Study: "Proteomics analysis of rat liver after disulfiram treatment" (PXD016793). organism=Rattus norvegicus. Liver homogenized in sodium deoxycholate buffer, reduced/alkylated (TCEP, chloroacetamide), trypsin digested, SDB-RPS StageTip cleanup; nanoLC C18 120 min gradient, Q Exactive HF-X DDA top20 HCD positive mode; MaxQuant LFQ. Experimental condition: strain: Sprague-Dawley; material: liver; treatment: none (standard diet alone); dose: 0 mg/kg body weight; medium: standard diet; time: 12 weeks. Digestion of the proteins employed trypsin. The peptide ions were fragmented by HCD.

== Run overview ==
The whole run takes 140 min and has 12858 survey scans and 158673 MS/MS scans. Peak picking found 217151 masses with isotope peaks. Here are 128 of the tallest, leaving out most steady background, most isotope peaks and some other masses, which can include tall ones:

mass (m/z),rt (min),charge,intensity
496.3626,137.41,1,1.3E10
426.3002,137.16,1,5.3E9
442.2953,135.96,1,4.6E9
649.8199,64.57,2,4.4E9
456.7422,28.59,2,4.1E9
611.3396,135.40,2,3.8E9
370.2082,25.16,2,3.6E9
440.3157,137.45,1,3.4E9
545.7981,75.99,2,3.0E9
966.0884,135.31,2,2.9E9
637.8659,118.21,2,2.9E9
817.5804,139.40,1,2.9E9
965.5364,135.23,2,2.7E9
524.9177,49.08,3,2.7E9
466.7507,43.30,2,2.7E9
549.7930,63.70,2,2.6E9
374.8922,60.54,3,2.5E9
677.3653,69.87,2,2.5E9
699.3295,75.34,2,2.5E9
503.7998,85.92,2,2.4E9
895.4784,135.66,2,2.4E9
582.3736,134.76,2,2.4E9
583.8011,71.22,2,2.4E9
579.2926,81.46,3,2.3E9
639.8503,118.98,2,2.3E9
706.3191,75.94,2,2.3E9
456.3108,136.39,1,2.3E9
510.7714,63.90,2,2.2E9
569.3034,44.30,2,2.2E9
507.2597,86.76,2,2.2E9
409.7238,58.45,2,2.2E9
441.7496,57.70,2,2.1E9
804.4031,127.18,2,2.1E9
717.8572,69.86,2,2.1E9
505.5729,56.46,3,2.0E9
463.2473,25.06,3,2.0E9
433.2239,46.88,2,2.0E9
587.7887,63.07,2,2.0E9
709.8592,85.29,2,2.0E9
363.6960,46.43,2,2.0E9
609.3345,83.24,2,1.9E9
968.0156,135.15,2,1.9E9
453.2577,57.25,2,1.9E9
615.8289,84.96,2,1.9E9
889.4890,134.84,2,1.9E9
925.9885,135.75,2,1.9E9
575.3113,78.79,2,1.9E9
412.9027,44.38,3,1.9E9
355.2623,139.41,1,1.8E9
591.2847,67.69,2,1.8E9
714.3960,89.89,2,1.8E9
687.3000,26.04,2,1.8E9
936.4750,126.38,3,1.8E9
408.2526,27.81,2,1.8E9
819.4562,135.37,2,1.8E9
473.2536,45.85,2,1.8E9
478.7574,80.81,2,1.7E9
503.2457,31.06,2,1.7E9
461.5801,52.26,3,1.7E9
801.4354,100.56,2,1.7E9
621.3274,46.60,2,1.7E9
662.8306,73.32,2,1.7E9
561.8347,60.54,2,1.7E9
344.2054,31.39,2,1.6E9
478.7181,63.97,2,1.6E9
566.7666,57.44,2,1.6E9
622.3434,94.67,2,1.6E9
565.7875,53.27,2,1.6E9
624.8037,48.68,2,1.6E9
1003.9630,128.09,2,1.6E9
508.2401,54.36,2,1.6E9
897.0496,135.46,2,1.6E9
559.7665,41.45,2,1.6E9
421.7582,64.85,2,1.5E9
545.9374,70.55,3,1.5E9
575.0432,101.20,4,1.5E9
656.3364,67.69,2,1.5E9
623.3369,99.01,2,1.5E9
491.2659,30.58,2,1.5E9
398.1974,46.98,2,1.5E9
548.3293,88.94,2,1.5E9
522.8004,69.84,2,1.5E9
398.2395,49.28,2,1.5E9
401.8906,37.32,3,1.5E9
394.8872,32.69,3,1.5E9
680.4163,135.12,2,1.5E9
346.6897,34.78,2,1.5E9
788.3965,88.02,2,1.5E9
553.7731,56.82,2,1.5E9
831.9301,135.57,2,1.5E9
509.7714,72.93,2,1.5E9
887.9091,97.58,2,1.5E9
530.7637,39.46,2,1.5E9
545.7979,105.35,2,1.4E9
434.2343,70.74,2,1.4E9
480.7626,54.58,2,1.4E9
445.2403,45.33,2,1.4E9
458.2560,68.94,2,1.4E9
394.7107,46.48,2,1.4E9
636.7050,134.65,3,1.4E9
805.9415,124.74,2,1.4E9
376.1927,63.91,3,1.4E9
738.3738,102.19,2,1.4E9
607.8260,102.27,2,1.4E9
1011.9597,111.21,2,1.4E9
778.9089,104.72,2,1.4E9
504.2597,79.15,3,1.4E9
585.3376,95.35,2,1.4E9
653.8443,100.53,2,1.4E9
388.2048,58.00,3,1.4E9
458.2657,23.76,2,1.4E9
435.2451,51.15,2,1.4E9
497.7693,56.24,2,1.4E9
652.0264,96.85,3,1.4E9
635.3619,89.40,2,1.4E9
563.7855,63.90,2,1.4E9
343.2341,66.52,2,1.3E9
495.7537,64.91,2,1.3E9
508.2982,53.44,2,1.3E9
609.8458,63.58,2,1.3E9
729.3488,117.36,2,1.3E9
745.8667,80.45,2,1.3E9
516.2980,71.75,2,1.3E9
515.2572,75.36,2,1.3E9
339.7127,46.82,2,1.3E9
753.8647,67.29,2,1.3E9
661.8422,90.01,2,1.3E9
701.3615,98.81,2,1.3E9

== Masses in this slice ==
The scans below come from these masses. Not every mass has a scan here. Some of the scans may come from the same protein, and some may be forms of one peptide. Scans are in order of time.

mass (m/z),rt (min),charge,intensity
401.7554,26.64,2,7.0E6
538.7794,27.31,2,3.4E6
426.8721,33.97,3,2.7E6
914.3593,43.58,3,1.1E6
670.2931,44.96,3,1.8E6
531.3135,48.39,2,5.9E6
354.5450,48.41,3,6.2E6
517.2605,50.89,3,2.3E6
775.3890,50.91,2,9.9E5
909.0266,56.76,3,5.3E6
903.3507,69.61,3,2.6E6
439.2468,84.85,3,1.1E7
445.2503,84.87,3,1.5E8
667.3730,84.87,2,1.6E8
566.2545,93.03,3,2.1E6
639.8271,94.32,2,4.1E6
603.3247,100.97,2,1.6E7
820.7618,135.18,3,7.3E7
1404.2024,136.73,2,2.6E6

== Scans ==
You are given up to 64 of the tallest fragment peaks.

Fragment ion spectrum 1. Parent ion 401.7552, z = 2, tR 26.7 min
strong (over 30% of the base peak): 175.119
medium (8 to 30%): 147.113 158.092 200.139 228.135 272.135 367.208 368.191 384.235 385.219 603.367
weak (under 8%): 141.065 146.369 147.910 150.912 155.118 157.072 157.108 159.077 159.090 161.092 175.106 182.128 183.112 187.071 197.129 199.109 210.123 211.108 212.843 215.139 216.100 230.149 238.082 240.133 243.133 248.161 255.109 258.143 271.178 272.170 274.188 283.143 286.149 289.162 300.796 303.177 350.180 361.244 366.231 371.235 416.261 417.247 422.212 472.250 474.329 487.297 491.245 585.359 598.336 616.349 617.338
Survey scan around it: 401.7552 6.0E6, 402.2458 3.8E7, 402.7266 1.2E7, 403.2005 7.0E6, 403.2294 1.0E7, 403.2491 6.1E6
Best candidate: AKEILTK
P(correct): 60%
Also possible: AKELLTK 35%
Protein: Serine/threonine-protein phosphatase 2A catalytic subunit alpha isoform (Ppp2ca, P63331) (or a close relative)
Identified fragments under the best match: 147.11 is y1, 200.14 is b2, 603.37 is y5, 183.11 is b2-NH3, 248.16 is y2, 361.24 is y3, 366.23 is y6++, 585.36 is y5-H2O, 474.33 is y4, 182.13 is b2-H2O, 230.15 is y2-H2O

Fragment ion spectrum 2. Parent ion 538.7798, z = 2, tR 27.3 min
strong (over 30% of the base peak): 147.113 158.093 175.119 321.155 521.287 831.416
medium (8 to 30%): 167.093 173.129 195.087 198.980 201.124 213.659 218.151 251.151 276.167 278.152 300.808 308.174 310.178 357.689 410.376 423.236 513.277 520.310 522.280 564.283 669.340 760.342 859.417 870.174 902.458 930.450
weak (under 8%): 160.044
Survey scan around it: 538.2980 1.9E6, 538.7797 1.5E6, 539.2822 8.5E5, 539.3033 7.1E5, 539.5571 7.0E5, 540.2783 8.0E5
Best candidate: RQLDSC(cam)VAK
P(correct): 95%
Protein: Protein FAM136A (Fam136a, B0BN94)
Identified fragments: 147.11 is y1, 831.42 is a7, 760.34 is b6, 218.15 is y2, 201.12 is y2-NH3, 859.42 is b7, 513.28 is b4, 930.45 is b8, 902.46 is a8, 564.28 is y5

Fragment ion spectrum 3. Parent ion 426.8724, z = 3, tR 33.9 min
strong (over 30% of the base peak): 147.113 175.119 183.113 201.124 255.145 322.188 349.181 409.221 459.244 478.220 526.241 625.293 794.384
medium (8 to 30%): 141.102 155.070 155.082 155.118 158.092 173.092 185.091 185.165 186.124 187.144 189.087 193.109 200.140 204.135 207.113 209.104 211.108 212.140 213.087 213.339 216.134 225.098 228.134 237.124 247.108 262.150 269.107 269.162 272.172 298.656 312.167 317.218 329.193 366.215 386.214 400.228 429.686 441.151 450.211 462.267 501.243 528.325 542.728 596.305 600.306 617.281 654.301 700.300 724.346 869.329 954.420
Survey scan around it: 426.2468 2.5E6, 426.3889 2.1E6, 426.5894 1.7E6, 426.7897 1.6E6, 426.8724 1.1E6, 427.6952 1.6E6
Best candidate: INPC(cam)GHVDNPR
P(correct): 99%
Protein: Cation-independent mannose-6-phosphate receptor (Igf2r, G3V824)
Identified fragments: 175.12 is y1, 255.15 is y2-NH3, 526.24 is y9++, 794.38 is y7, 200.14 is a2, 386.21 is y3, 600.31 is y5, 272.17 is y2, 158.09 is y1-NH3, 228.13 is b2, 211.11 is b2-NH3, 501.24 is y4, 954.42 is y8

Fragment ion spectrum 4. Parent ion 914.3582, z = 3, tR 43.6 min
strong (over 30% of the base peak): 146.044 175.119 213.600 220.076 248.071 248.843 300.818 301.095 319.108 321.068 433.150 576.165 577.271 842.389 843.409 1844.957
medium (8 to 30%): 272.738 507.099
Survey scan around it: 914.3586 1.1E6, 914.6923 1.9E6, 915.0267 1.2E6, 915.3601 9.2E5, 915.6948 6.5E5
Best candidate: C(cam)SANC(cam)C(cam)EDNQASM(ox)QQVHQC(cam)IER
P(correct): 90%
Protein: Protein FAM136A (Fam136a, B0BN94)
Identified fragments: 842.39 is y6, 220.08 is a2, 301.10 is b3-H2O, 319.11 is b3, 433.15 is b4, 248.07 is b2, 175.12 is y1, 577.27 is y4, 321.07 is int C(cam)C(cam), 576.17 is b5-NH3

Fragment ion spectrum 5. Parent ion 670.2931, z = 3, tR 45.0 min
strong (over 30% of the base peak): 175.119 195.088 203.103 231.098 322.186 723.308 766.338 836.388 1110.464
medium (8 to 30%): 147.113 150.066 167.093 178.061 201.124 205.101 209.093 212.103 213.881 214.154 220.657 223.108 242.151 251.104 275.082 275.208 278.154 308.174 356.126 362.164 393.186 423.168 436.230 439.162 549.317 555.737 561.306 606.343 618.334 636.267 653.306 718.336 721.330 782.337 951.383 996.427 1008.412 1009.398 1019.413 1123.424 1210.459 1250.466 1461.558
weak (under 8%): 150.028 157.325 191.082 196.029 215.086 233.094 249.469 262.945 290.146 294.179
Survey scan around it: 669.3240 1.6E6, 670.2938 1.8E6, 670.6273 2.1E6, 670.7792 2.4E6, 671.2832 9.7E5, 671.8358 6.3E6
Best candidate: GHIQLSYSDGDDC(cam)GNDKK
P(correct): 99%
Protein: Cation-independent mannose-6-phosphate receptor (Igf2r, G3V824)
Identified fragments: 195.09 is b2, 308.17 is b3, 1210.46 is y11, 147.11 is y1, 436.23 is b4, 167.09 is a2, 636.27 is b12-NH3++, 275.21 is y2, 561.31 is y5, 618.33 is b6-H2O, 549.32 is b5, 1123.42 is y10, 951.38 is y8, 1008.41 is y9, 721.33 is y6
Probably co-isolated: TENC(cam)LSSC(cam)VDR (2+), giving 175.12 is y1, 231.10 is b2, 290.15 is y2, 723.31 is y6, 836.39 is y7, 996.43 is y8, 1110.46 is y9

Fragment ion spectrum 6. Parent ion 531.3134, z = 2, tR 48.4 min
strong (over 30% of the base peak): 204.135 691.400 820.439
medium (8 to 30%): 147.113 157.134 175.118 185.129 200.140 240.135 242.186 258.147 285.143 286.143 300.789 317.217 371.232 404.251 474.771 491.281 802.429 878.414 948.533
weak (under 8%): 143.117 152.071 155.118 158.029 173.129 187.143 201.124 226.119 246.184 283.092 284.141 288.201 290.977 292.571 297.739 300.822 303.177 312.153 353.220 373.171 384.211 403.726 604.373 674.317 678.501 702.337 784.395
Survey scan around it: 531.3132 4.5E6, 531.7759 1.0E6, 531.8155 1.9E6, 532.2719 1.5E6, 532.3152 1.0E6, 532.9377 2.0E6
Best candidate: IKESLSSIGK
P(correct): 99%
Protein: Protein FAM136A (Fam136a, B0BN94)
Identified fragments: 820.44 is y8, 691.40 is y7, 204.14 is y2, 802.43 is y8-H2O, 147.11 is y1, 474.77 is y9++, 242.19 is b2, 491.28 is y5, 948.53 is y9, 240.14 is int KE-H2O, 317.22 is y3, 404.25 is y4, 371.23 is b3, 258.15 is int KE, 604.37 is y6, 201.12 is int SL, 173.13 is int SL-CO, 353.22 is b3-H2O

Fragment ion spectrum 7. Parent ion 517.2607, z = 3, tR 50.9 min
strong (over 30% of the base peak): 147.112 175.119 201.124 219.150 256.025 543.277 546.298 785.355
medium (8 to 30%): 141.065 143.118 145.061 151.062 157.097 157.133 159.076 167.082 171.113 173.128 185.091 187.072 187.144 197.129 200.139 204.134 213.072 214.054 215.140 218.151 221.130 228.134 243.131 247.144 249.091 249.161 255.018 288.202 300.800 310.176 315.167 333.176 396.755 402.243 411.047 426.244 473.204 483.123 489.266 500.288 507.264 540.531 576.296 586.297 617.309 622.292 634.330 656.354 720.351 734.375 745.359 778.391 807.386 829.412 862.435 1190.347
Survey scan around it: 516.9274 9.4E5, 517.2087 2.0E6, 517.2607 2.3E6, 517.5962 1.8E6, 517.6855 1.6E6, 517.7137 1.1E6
Best candidate: KADIDLSSGSSGVEGK
P(correct): 99%
Protein: ubiquitinyl hydrolase 1 (Otud4, A0ABK0LA32)
Identified fragments: 147.11 is y1, 543.28 is b5, 204.13 is y2, 720.35 is y8, 576.30 is y6, 489.27 is y5, 333.18 is y3, 656.35 is b6, 807.39 is y9, 200.14 is b2, 315.17 is b3

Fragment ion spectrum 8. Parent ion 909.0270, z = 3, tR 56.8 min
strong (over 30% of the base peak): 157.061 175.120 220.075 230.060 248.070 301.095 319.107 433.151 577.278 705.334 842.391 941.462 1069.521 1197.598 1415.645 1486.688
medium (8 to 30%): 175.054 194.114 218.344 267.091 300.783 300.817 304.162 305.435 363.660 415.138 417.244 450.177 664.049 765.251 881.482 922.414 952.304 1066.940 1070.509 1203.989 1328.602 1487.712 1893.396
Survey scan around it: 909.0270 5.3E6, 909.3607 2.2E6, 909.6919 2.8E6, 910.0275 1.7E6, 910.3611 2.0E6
Against scan 4, this peptide measures about 15.99 Da lighter. The peaks in common include that scan's b2, b3, b4, y1, y4 and y6.
Best candidate: C(cam)SANC(cam)C(cam)EDNQASMQQVHQC(cam)IER
P(correct): 99%
Protein: Protein FAM136A (Fam136a, B0BN94)
Identified fragments: 842.39 is y6, 248.07 is b2, 301.10 is b3-H2O, 220.08 is a2, 1415.65 is y11, 319.11 is b3, 705.33 is y5, 577.28 is y4, 941.46 is y7, 1069.52 is y8, 433.15 is b4, 1486.69 is y12, 230.06 is b2-H2O, 1197.60 is y9, 175.12 is y1, 1328.60 is y10, 304.16 is y2, 1066.94 is y17++, 1203.99 is y19++, 417.24 is y3, 922.41 is y15++, 415.14 is b4-H2O

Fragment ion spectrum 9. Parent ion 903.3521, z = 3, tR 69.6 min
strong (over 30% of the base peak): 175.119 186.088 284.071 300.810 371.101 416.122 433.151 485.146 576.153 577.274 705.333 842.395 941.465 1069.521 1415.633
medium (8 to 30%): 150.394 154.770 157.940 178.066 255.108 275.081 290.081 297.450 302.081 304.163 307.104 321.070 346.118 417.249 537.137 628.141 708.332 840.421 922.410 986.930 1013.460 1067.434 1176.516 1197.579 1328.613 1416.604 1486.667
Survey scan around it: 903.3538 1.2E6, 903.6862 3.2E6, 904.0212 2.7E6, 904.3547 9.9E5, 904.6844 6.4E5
Against scan 8, this peptide measures about 17.02 Da lighter. The peaks in common include scan 8's y6, y7, y8, y9, y10, y11, y12 and y15++. Shifted by that mass: that scan's b3 to 302.08, b4 to 416.12.
Best candidate: C(pyrocam)SANC(cam)C(cam)EDNQASMQQVHQC(cam)IER
P(correct): 70%
Protein: Protein FAM136A (Fam136a, B0BN94), if the peptide is right
Identified fragments: 842.40 is y6, 576.15 is b5, 416.12 is b4, 175.12 is y1, 186.09 is int AN, 705.33 is y5, 941.47 is y7, 1415.63 is y11, 284.07 is b3-H2O, 433.15 is int SANC(cam), 577.27 is y4, 1069.52 is y8, 302.08 is b3, 1197.58 is y9, 275.08 is int NC(cam), 1486.67 is y12, 304.16 is y2, 986.93 is y16++, 1328.61 is y10, 346.12 is int ANC(cam), 922.41 is y15++, 708.33 is y11++, 321.07 is int C(cam)C(cam), 290.08 is int C(cam)E, 417.25 is y3

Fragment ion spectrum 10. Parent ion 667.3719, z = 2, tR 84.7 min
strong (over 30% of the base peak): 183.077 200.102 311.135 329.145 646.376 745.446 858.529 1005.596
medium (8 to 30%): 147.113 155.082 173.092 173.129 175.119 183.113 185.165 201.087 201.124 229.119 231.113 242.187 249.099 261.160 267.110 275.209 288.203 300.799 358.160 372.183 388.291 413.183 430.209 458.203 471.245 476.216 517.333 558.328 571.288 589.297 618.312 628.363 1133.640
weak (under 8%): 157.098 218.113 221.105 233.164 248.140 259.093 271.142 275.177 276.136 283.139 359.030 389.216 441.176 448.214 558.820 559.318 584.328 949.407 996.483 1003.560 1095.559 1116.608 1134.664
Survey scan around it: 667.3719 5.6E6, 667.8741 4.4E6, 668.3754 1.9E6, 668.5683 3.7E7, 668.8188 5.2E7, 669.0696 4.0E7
Best candidate: EAQFLVEELKK
P(correct): 99%
Protein: Cytochrome P450 2E1 (Cyp2e1, P05182)
Identified fragments: 311.14 is b3-H2O, 1005.60 is y8, 858.53 is y7, 745.45 is y6, 646.38 is y5, 329.15 is b3, 183.08 is b2-H2O, 200.10 is int AQ, 458.20 is b4-H2O, 147.11 is y1, 173.09 is a2, 275.21 is y2, 471.25 is int LVEE, 388.29 is y3, 517.33 is y4, 358.16 is int VEE, 571.29 is b5-H2O, 558.33 is y9-H2O++, 201.09 is b2, 242.19 is int LK, 201.12 is int VE-CO, 589.30 is b5, 261.16 is int FL, 628.36 is y5-H2O, 229.12 is int VE, 476.22 is b4, 248.14 is int QF-CO, 259.09 is int EE, 276.14 is int QF, 559.32 is y9-NH3++ isotope, 233.16 is int FL-CO, 558.82 is y9-NH3++, 389.22 is int QFL

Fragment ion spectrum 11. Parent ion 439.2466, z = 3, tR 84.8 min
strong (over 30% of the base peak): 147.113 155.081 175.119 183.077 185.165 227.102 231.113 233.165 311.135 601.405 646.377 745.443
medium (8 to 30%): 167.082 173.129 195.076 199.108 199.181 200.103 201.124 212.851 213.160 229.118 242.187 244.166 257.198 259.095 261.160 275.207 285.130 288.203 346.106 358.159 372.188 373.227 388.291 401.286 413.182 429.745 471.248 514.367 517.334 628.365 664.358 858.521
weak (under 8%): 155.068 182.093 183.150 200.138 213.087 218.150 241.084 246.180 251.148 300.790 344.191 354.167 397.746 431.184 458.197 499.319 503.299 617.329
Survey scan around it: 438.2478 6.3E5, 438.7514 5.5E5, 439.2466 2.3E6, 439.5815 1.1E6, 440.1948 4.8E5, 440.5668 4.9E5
Compared with scan 10, the neutral mass is about 18.01 Da lighter. Shared peaks include scan 10's y1, y2, y3, y4, y5, y6 and y7. Shifted by that mass: that scan's b2 to 183.08, b3 to 311.14.
Best candidate: (pyro)-EAQFLVEELKK
P(correct): 75%
Protein: Cytochrome P450 2E1 (Cyp2e1, P05182), if the peptide is right
Identified fragments: 311.14 is b3, 155.08 is a2, 646.38 is y5, 745.44 is y6, 183.08 is b2, 233.17 is int FL-CO, 185.17 is int LV-CO, 147.11 is y1, 200.10 is int AQ, 261.16 is int FL, 275.21 is y2, 201.12 is int VE-CO, 517.33 is y4, 628.37 is y5-H2O, 858.52 is y7, 358.16 is int VEE, 388.29 is y3, 229.12 is int VE, 213.16 is int LV, 471.25 is int LVEE, 242.19 is int LK, 373.23 is y6++, 257.20 is y2-H2O, 499.32 is y4-H2O, 503.30 is y8++

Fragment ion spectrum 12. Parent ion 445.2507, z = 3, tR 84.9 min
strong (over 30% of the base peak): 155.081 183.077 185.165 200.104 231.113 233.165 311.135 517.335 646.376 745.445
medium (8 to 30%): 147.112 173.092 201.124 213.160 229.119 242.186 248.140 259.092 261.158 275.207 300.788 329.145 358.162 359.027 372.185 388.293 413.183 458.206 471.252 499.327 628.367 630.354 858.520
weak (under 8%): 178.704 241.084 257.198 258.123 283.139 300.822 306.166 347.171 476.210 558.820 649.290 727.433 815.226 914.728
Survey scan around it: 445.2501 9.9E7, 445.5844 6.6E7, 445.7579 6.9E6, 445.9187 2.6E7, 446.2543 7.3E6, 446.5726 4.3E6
Same neutral mass as scan 10, in a different charge state and at about the same time. The peaks in common include that scan's b4, y1, y2, y3, y4, y5, y6 and y7.
Best candidate: EAQFLVEELKK
P(correct): 99%
Protein: Cytochrome P450 2E1 (Cyp2e1, P05182)
Identified fragments: 646.38 is y5, 311.14 is b3-H2O, 745.45 is y6, 233.17 is int FL-CO, 183.08 is b2-H2O, 185.17 is int LV-CO, 517.34 is y4, 200.10 is int AQ, 261.16 is int FL, 242.19 is int LK, 275.21 is y2, 147.11 is y1, 173.09 is a2, 858.52 is y7, 229.12 is int VE, 358.16 is int VEE, 388.29 is y3, 628.37 is y5-H2O, 201.12 is int VE-CO, 458.21 is b4-H2O, 499.33 is y4-H2O, 259.09 is int EE, 213.16 is int LV, 329.15 is b3, 476.21 is b4, 727.43 is y6-H2O, 257.20 is y2-H2O, 241.08 is int EE-H2O, 347.17 is int AQF, 558.82 is y9-NH3++

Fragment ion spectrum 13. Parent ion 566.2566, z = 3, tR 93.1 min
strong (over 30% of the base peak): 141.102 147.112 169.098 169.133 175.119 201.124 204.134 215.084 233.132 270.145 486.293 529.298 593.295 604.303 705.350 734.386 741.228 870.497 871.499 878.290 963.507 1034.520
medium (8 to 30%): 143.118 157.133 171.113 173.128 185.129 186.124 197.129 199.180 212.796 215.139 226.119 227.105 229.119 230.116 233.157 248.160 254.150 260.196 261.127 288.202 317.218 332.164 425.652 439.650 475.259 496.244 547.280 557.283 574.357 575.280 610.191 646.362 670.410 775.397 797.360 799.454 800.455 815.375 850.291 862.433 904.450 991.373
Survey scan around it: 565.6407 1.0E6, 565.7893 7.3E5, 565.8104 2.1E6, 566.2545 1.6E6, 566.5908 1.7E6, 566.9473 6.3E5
Best candidate: C(pyrocam)VDDHMHLIPTM(ox)TK
P(correct): 65%
Protein: Protein FAM136A (Fam136a, B0BN94), if the peptide is right
Identified fragments: 593.30 is y5, 878.29 is b7, 529.30 is y5-CH4SO, 147.11 is y1, 604.30 is y10-NH3++, 215.08 is a2, 741.23 is b6, 439.65 is b7++, 610.19 is b5, 991.37 is b8, 850.29 is a7, 575.28 is y5-H2O, 248.16 is y2, 496.24 is y4

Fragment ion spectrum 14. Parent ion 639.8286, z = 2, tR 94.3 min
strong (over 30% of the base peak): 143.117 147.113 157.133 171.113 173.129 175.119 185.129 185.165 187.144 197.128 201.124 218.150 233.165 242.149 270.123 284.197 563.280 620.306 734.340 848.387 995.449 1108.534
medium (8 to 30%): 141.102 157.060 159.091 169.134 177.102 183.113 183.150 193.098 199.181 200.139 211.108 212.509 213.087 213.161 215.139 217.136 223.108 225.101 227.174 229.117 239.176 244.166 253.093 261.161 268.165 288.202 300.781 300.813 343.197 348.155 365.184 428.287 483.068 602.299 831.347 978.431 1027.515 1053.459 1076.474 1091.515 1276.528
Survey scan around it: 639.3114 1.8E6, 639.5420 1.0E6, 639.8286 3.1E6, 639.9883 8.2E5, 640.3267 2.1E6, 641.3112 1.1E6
Best candidate: GIIFNNGPTW(diox)K
P(correct): 90%
Protein: Cytochrome P450 2E1 (Cyp2e1, P05182)
Identified fragments: 995.45 is y8, 143.12 is a2, 848.39 is y7, 171.11 is b2, 147.11 is y1, 620.31 is y5, 563.28 is y4, 284.20 is b3, 734.34 is y6, 1108.53 is y9, 978.43 is y8-NH3, 1091.52 is y9-NH3, 831.35 is y7-NH3, 159.09 is immonium W, 365.18 is y2, 602.30 is y5-H2O, 348.16 is y2-NH3

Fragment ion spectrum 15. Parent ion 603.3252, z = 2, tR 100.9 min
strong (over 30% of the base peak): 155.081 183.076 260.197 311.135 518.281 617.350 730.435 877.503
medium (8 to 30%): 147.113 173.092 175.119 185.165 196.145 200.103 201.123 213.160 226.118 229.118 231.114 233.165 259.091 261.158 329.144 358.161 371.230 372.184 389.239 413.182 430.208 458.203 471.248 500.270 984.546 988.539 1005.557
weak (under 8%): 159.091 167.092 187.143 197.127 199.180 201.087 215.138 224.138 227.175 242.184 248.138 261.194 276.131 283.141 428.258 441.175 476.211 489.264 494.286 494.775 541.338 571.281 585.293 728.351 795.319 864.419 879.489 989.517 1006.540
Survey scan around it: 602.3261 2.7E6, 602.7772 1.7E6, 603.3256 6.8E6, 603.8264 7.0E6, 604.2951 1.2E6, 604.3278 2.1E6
Compared with scan 10, this peptide measures about 128.09 Da lighter. Shared peaks include scan 10's b2, b3, b4 and y1. Moved by the same mass: scan 10's y3 to 260.20 (y2 here), y4 to 389.24 (y3 here), y5 to 518.28 (y4 here), y6 to 617.35 (y5 here), y7 to 730.44 (y6 here).
Best candidate: EAQFLVEELK
P(correct): 99%
Protein: Cytochrome P450 2E1 (Cyp2e1, P05182)
Identified fragments: 311.14 is b3-H2O, 617.35 is y5, 877.50 is y7, 730.44 is y6, 518.28 is y4, 183.08 is b2-H2O, 260.20 is y2, 173.09 is a2, 200.10 is int AQ, 147.11 is y1, 458.20 is b4-H2O, 358.16 is int VEE, 471.25 is int LVEE, 389.24 is y3, 329.14 is b3, 500.27 is y4-H2O, 371.23 is y3-H2O, 229.12 is int VE, 261.16 is int FL, 233.17 is int FL-CO, 988.54 is y8-NH3, 1005.56 is y8, 185.17 is int LV-CO, 259.09 is int EE, 201.12 is int VE-CO, 213.16 is int LV, 201.09 is b2, 494.78 is y8-NH3++, 242.18 is y2-H2O, 571.28 is b5-H2O, 476.21 is b4

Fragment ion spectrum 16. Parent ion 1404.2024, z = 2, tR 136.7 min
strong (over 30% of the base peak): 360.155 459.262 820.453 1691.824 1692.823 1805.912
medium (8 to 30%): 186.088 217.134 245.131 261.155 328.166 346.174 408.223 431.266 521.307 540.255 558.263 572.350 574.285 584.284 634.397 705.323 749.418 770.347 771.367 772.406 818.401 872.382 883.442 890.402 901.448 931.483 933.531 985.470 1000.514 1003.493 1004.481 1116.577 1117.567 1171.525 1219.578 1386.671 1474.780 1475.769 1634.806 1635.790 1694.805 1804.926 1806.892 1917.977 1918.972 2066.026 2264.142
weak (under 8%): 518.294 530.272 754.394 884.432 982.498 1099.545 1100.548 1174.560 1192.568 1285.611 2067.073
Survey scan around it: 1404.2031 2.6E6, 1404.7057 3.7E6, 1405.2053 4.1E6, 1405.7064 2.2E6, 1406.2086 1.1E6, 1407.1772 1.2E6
Best candidate: GQPFDPTFLIGC(cam)APC(cam)NVIADILFNK
P(correct): 99%
Protein: Cytochrome P450 2E1 (Cyp2e1, P05182)
Identified fragments: 1692.82 is y15 isotope, 360.16 is int PFD, 1691.82 is y15, 820.45 is y7, 459.26 is int PTFL, 408.22 is y3, 261.16 is y2, 1918.97 is y17 isotope, 521.31 is y4, 634.40 is y5, 1003.49 is b9, 1804.93 is y16, 1474.78 is y13, 1116.58 is b10, 346.17 is int PTF, 749.42 is y6, 186.09 is b2, 933.53 is y8, 1917.98 is y17, 890.40 is b8, 328.17 is int PTF-H2O, 431.27 is int FLIG, 1386.67 is b13-H2O, 1634.81 is y14, 584.28 is int PC(cam)NVI, 985.47 is b9-H2O, 872.38 is b8-H2O, 705.32 is int PFDPTF, 1100.55 is b10-NH3 isotope, 1099.55 is b10-NH3

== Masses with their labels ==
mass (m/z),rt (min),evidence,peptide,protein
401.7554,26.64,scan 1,AKEILTK (I or L uncertain),Ppp2ca (or a close relative)
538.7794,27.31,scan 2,RQLDSC(cam)VAK,Fam136a
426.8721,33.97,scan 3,INPC(cam)GHVDNPR,Igf2r
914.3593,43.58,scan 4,C(cam)SANC(cam)C(cam)EDNQASM(ox)QQVHQC(cam)IER,Fam136a
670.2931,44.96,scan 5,GHIQLSYSDGDDC(cam)GNDKK,Igf2r
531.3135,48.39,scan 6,IKESLSSIGK,Fam136a
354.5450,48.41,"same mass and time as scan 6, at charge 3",IKESLSSIGK,Fam136a
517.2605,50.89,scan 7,KADIDLSSGSSGVEGK,Otud4
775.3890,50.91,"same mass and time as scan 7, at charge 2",KADIDLSSGSSGVEGK,Otud4
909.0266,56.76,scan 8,C(cam)SANC(cam)C(cam)EDNQASMQQVHQC(cam)IER,Fam136a
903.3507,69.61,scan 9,C(pyrocam)SANC(cam)C(cam)EDNQASMQQVHQC(cam)IER (uncertain),"Fam136a, if the peptide is right"
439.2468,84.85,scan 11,(pyro)-EAQFLVEELKK (uncertain),"Cyp2e1, if the peptide is right"
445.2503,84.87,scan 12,EAQFLVEELKK,Cyp2e1
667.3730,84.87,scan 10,EAQFLVEELKK,Cyp2e1
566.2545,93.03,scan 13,C(pyrocam)VDDHMHLIPTM(ox)TK (uncertain),"Fam136a, if the peptide is right"
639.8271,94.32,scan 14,GIIFNNGPTW(diox)K,Cyp2e1
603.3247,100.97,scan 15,EAQFLVEELK,Cyp2e1
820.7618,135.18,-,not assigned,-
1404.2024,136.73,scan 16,GQPFDPTFLIGC(cam)APC(cam)NVIADILFNK,Cyp2e1

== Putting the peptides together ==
- Scans 2, 4, 6 and 8: 3 peptides of Protein FAM136A (Fam136a, B0BN94). These scans cover residues 35-56, 105-113 and 129-138 of its 138 residues. Scans 9 and 13 may belong here too.
- Scans 3 and 5: 2 peptides of Cation-independent mannose-6-phosphate receptor (Igf2r, G3V824). These scans cover residues 61-71 and 553-570 of its 2481 residues.
- Scans 10, 12, 14, 15 and 16: 4 peptides of Cytochrome P450 2E1 (Cyp2e1, P05182). These scans cover residues 113-123, 150-160 and 163-187 of its 493 residues. Scan 11 may belong here too.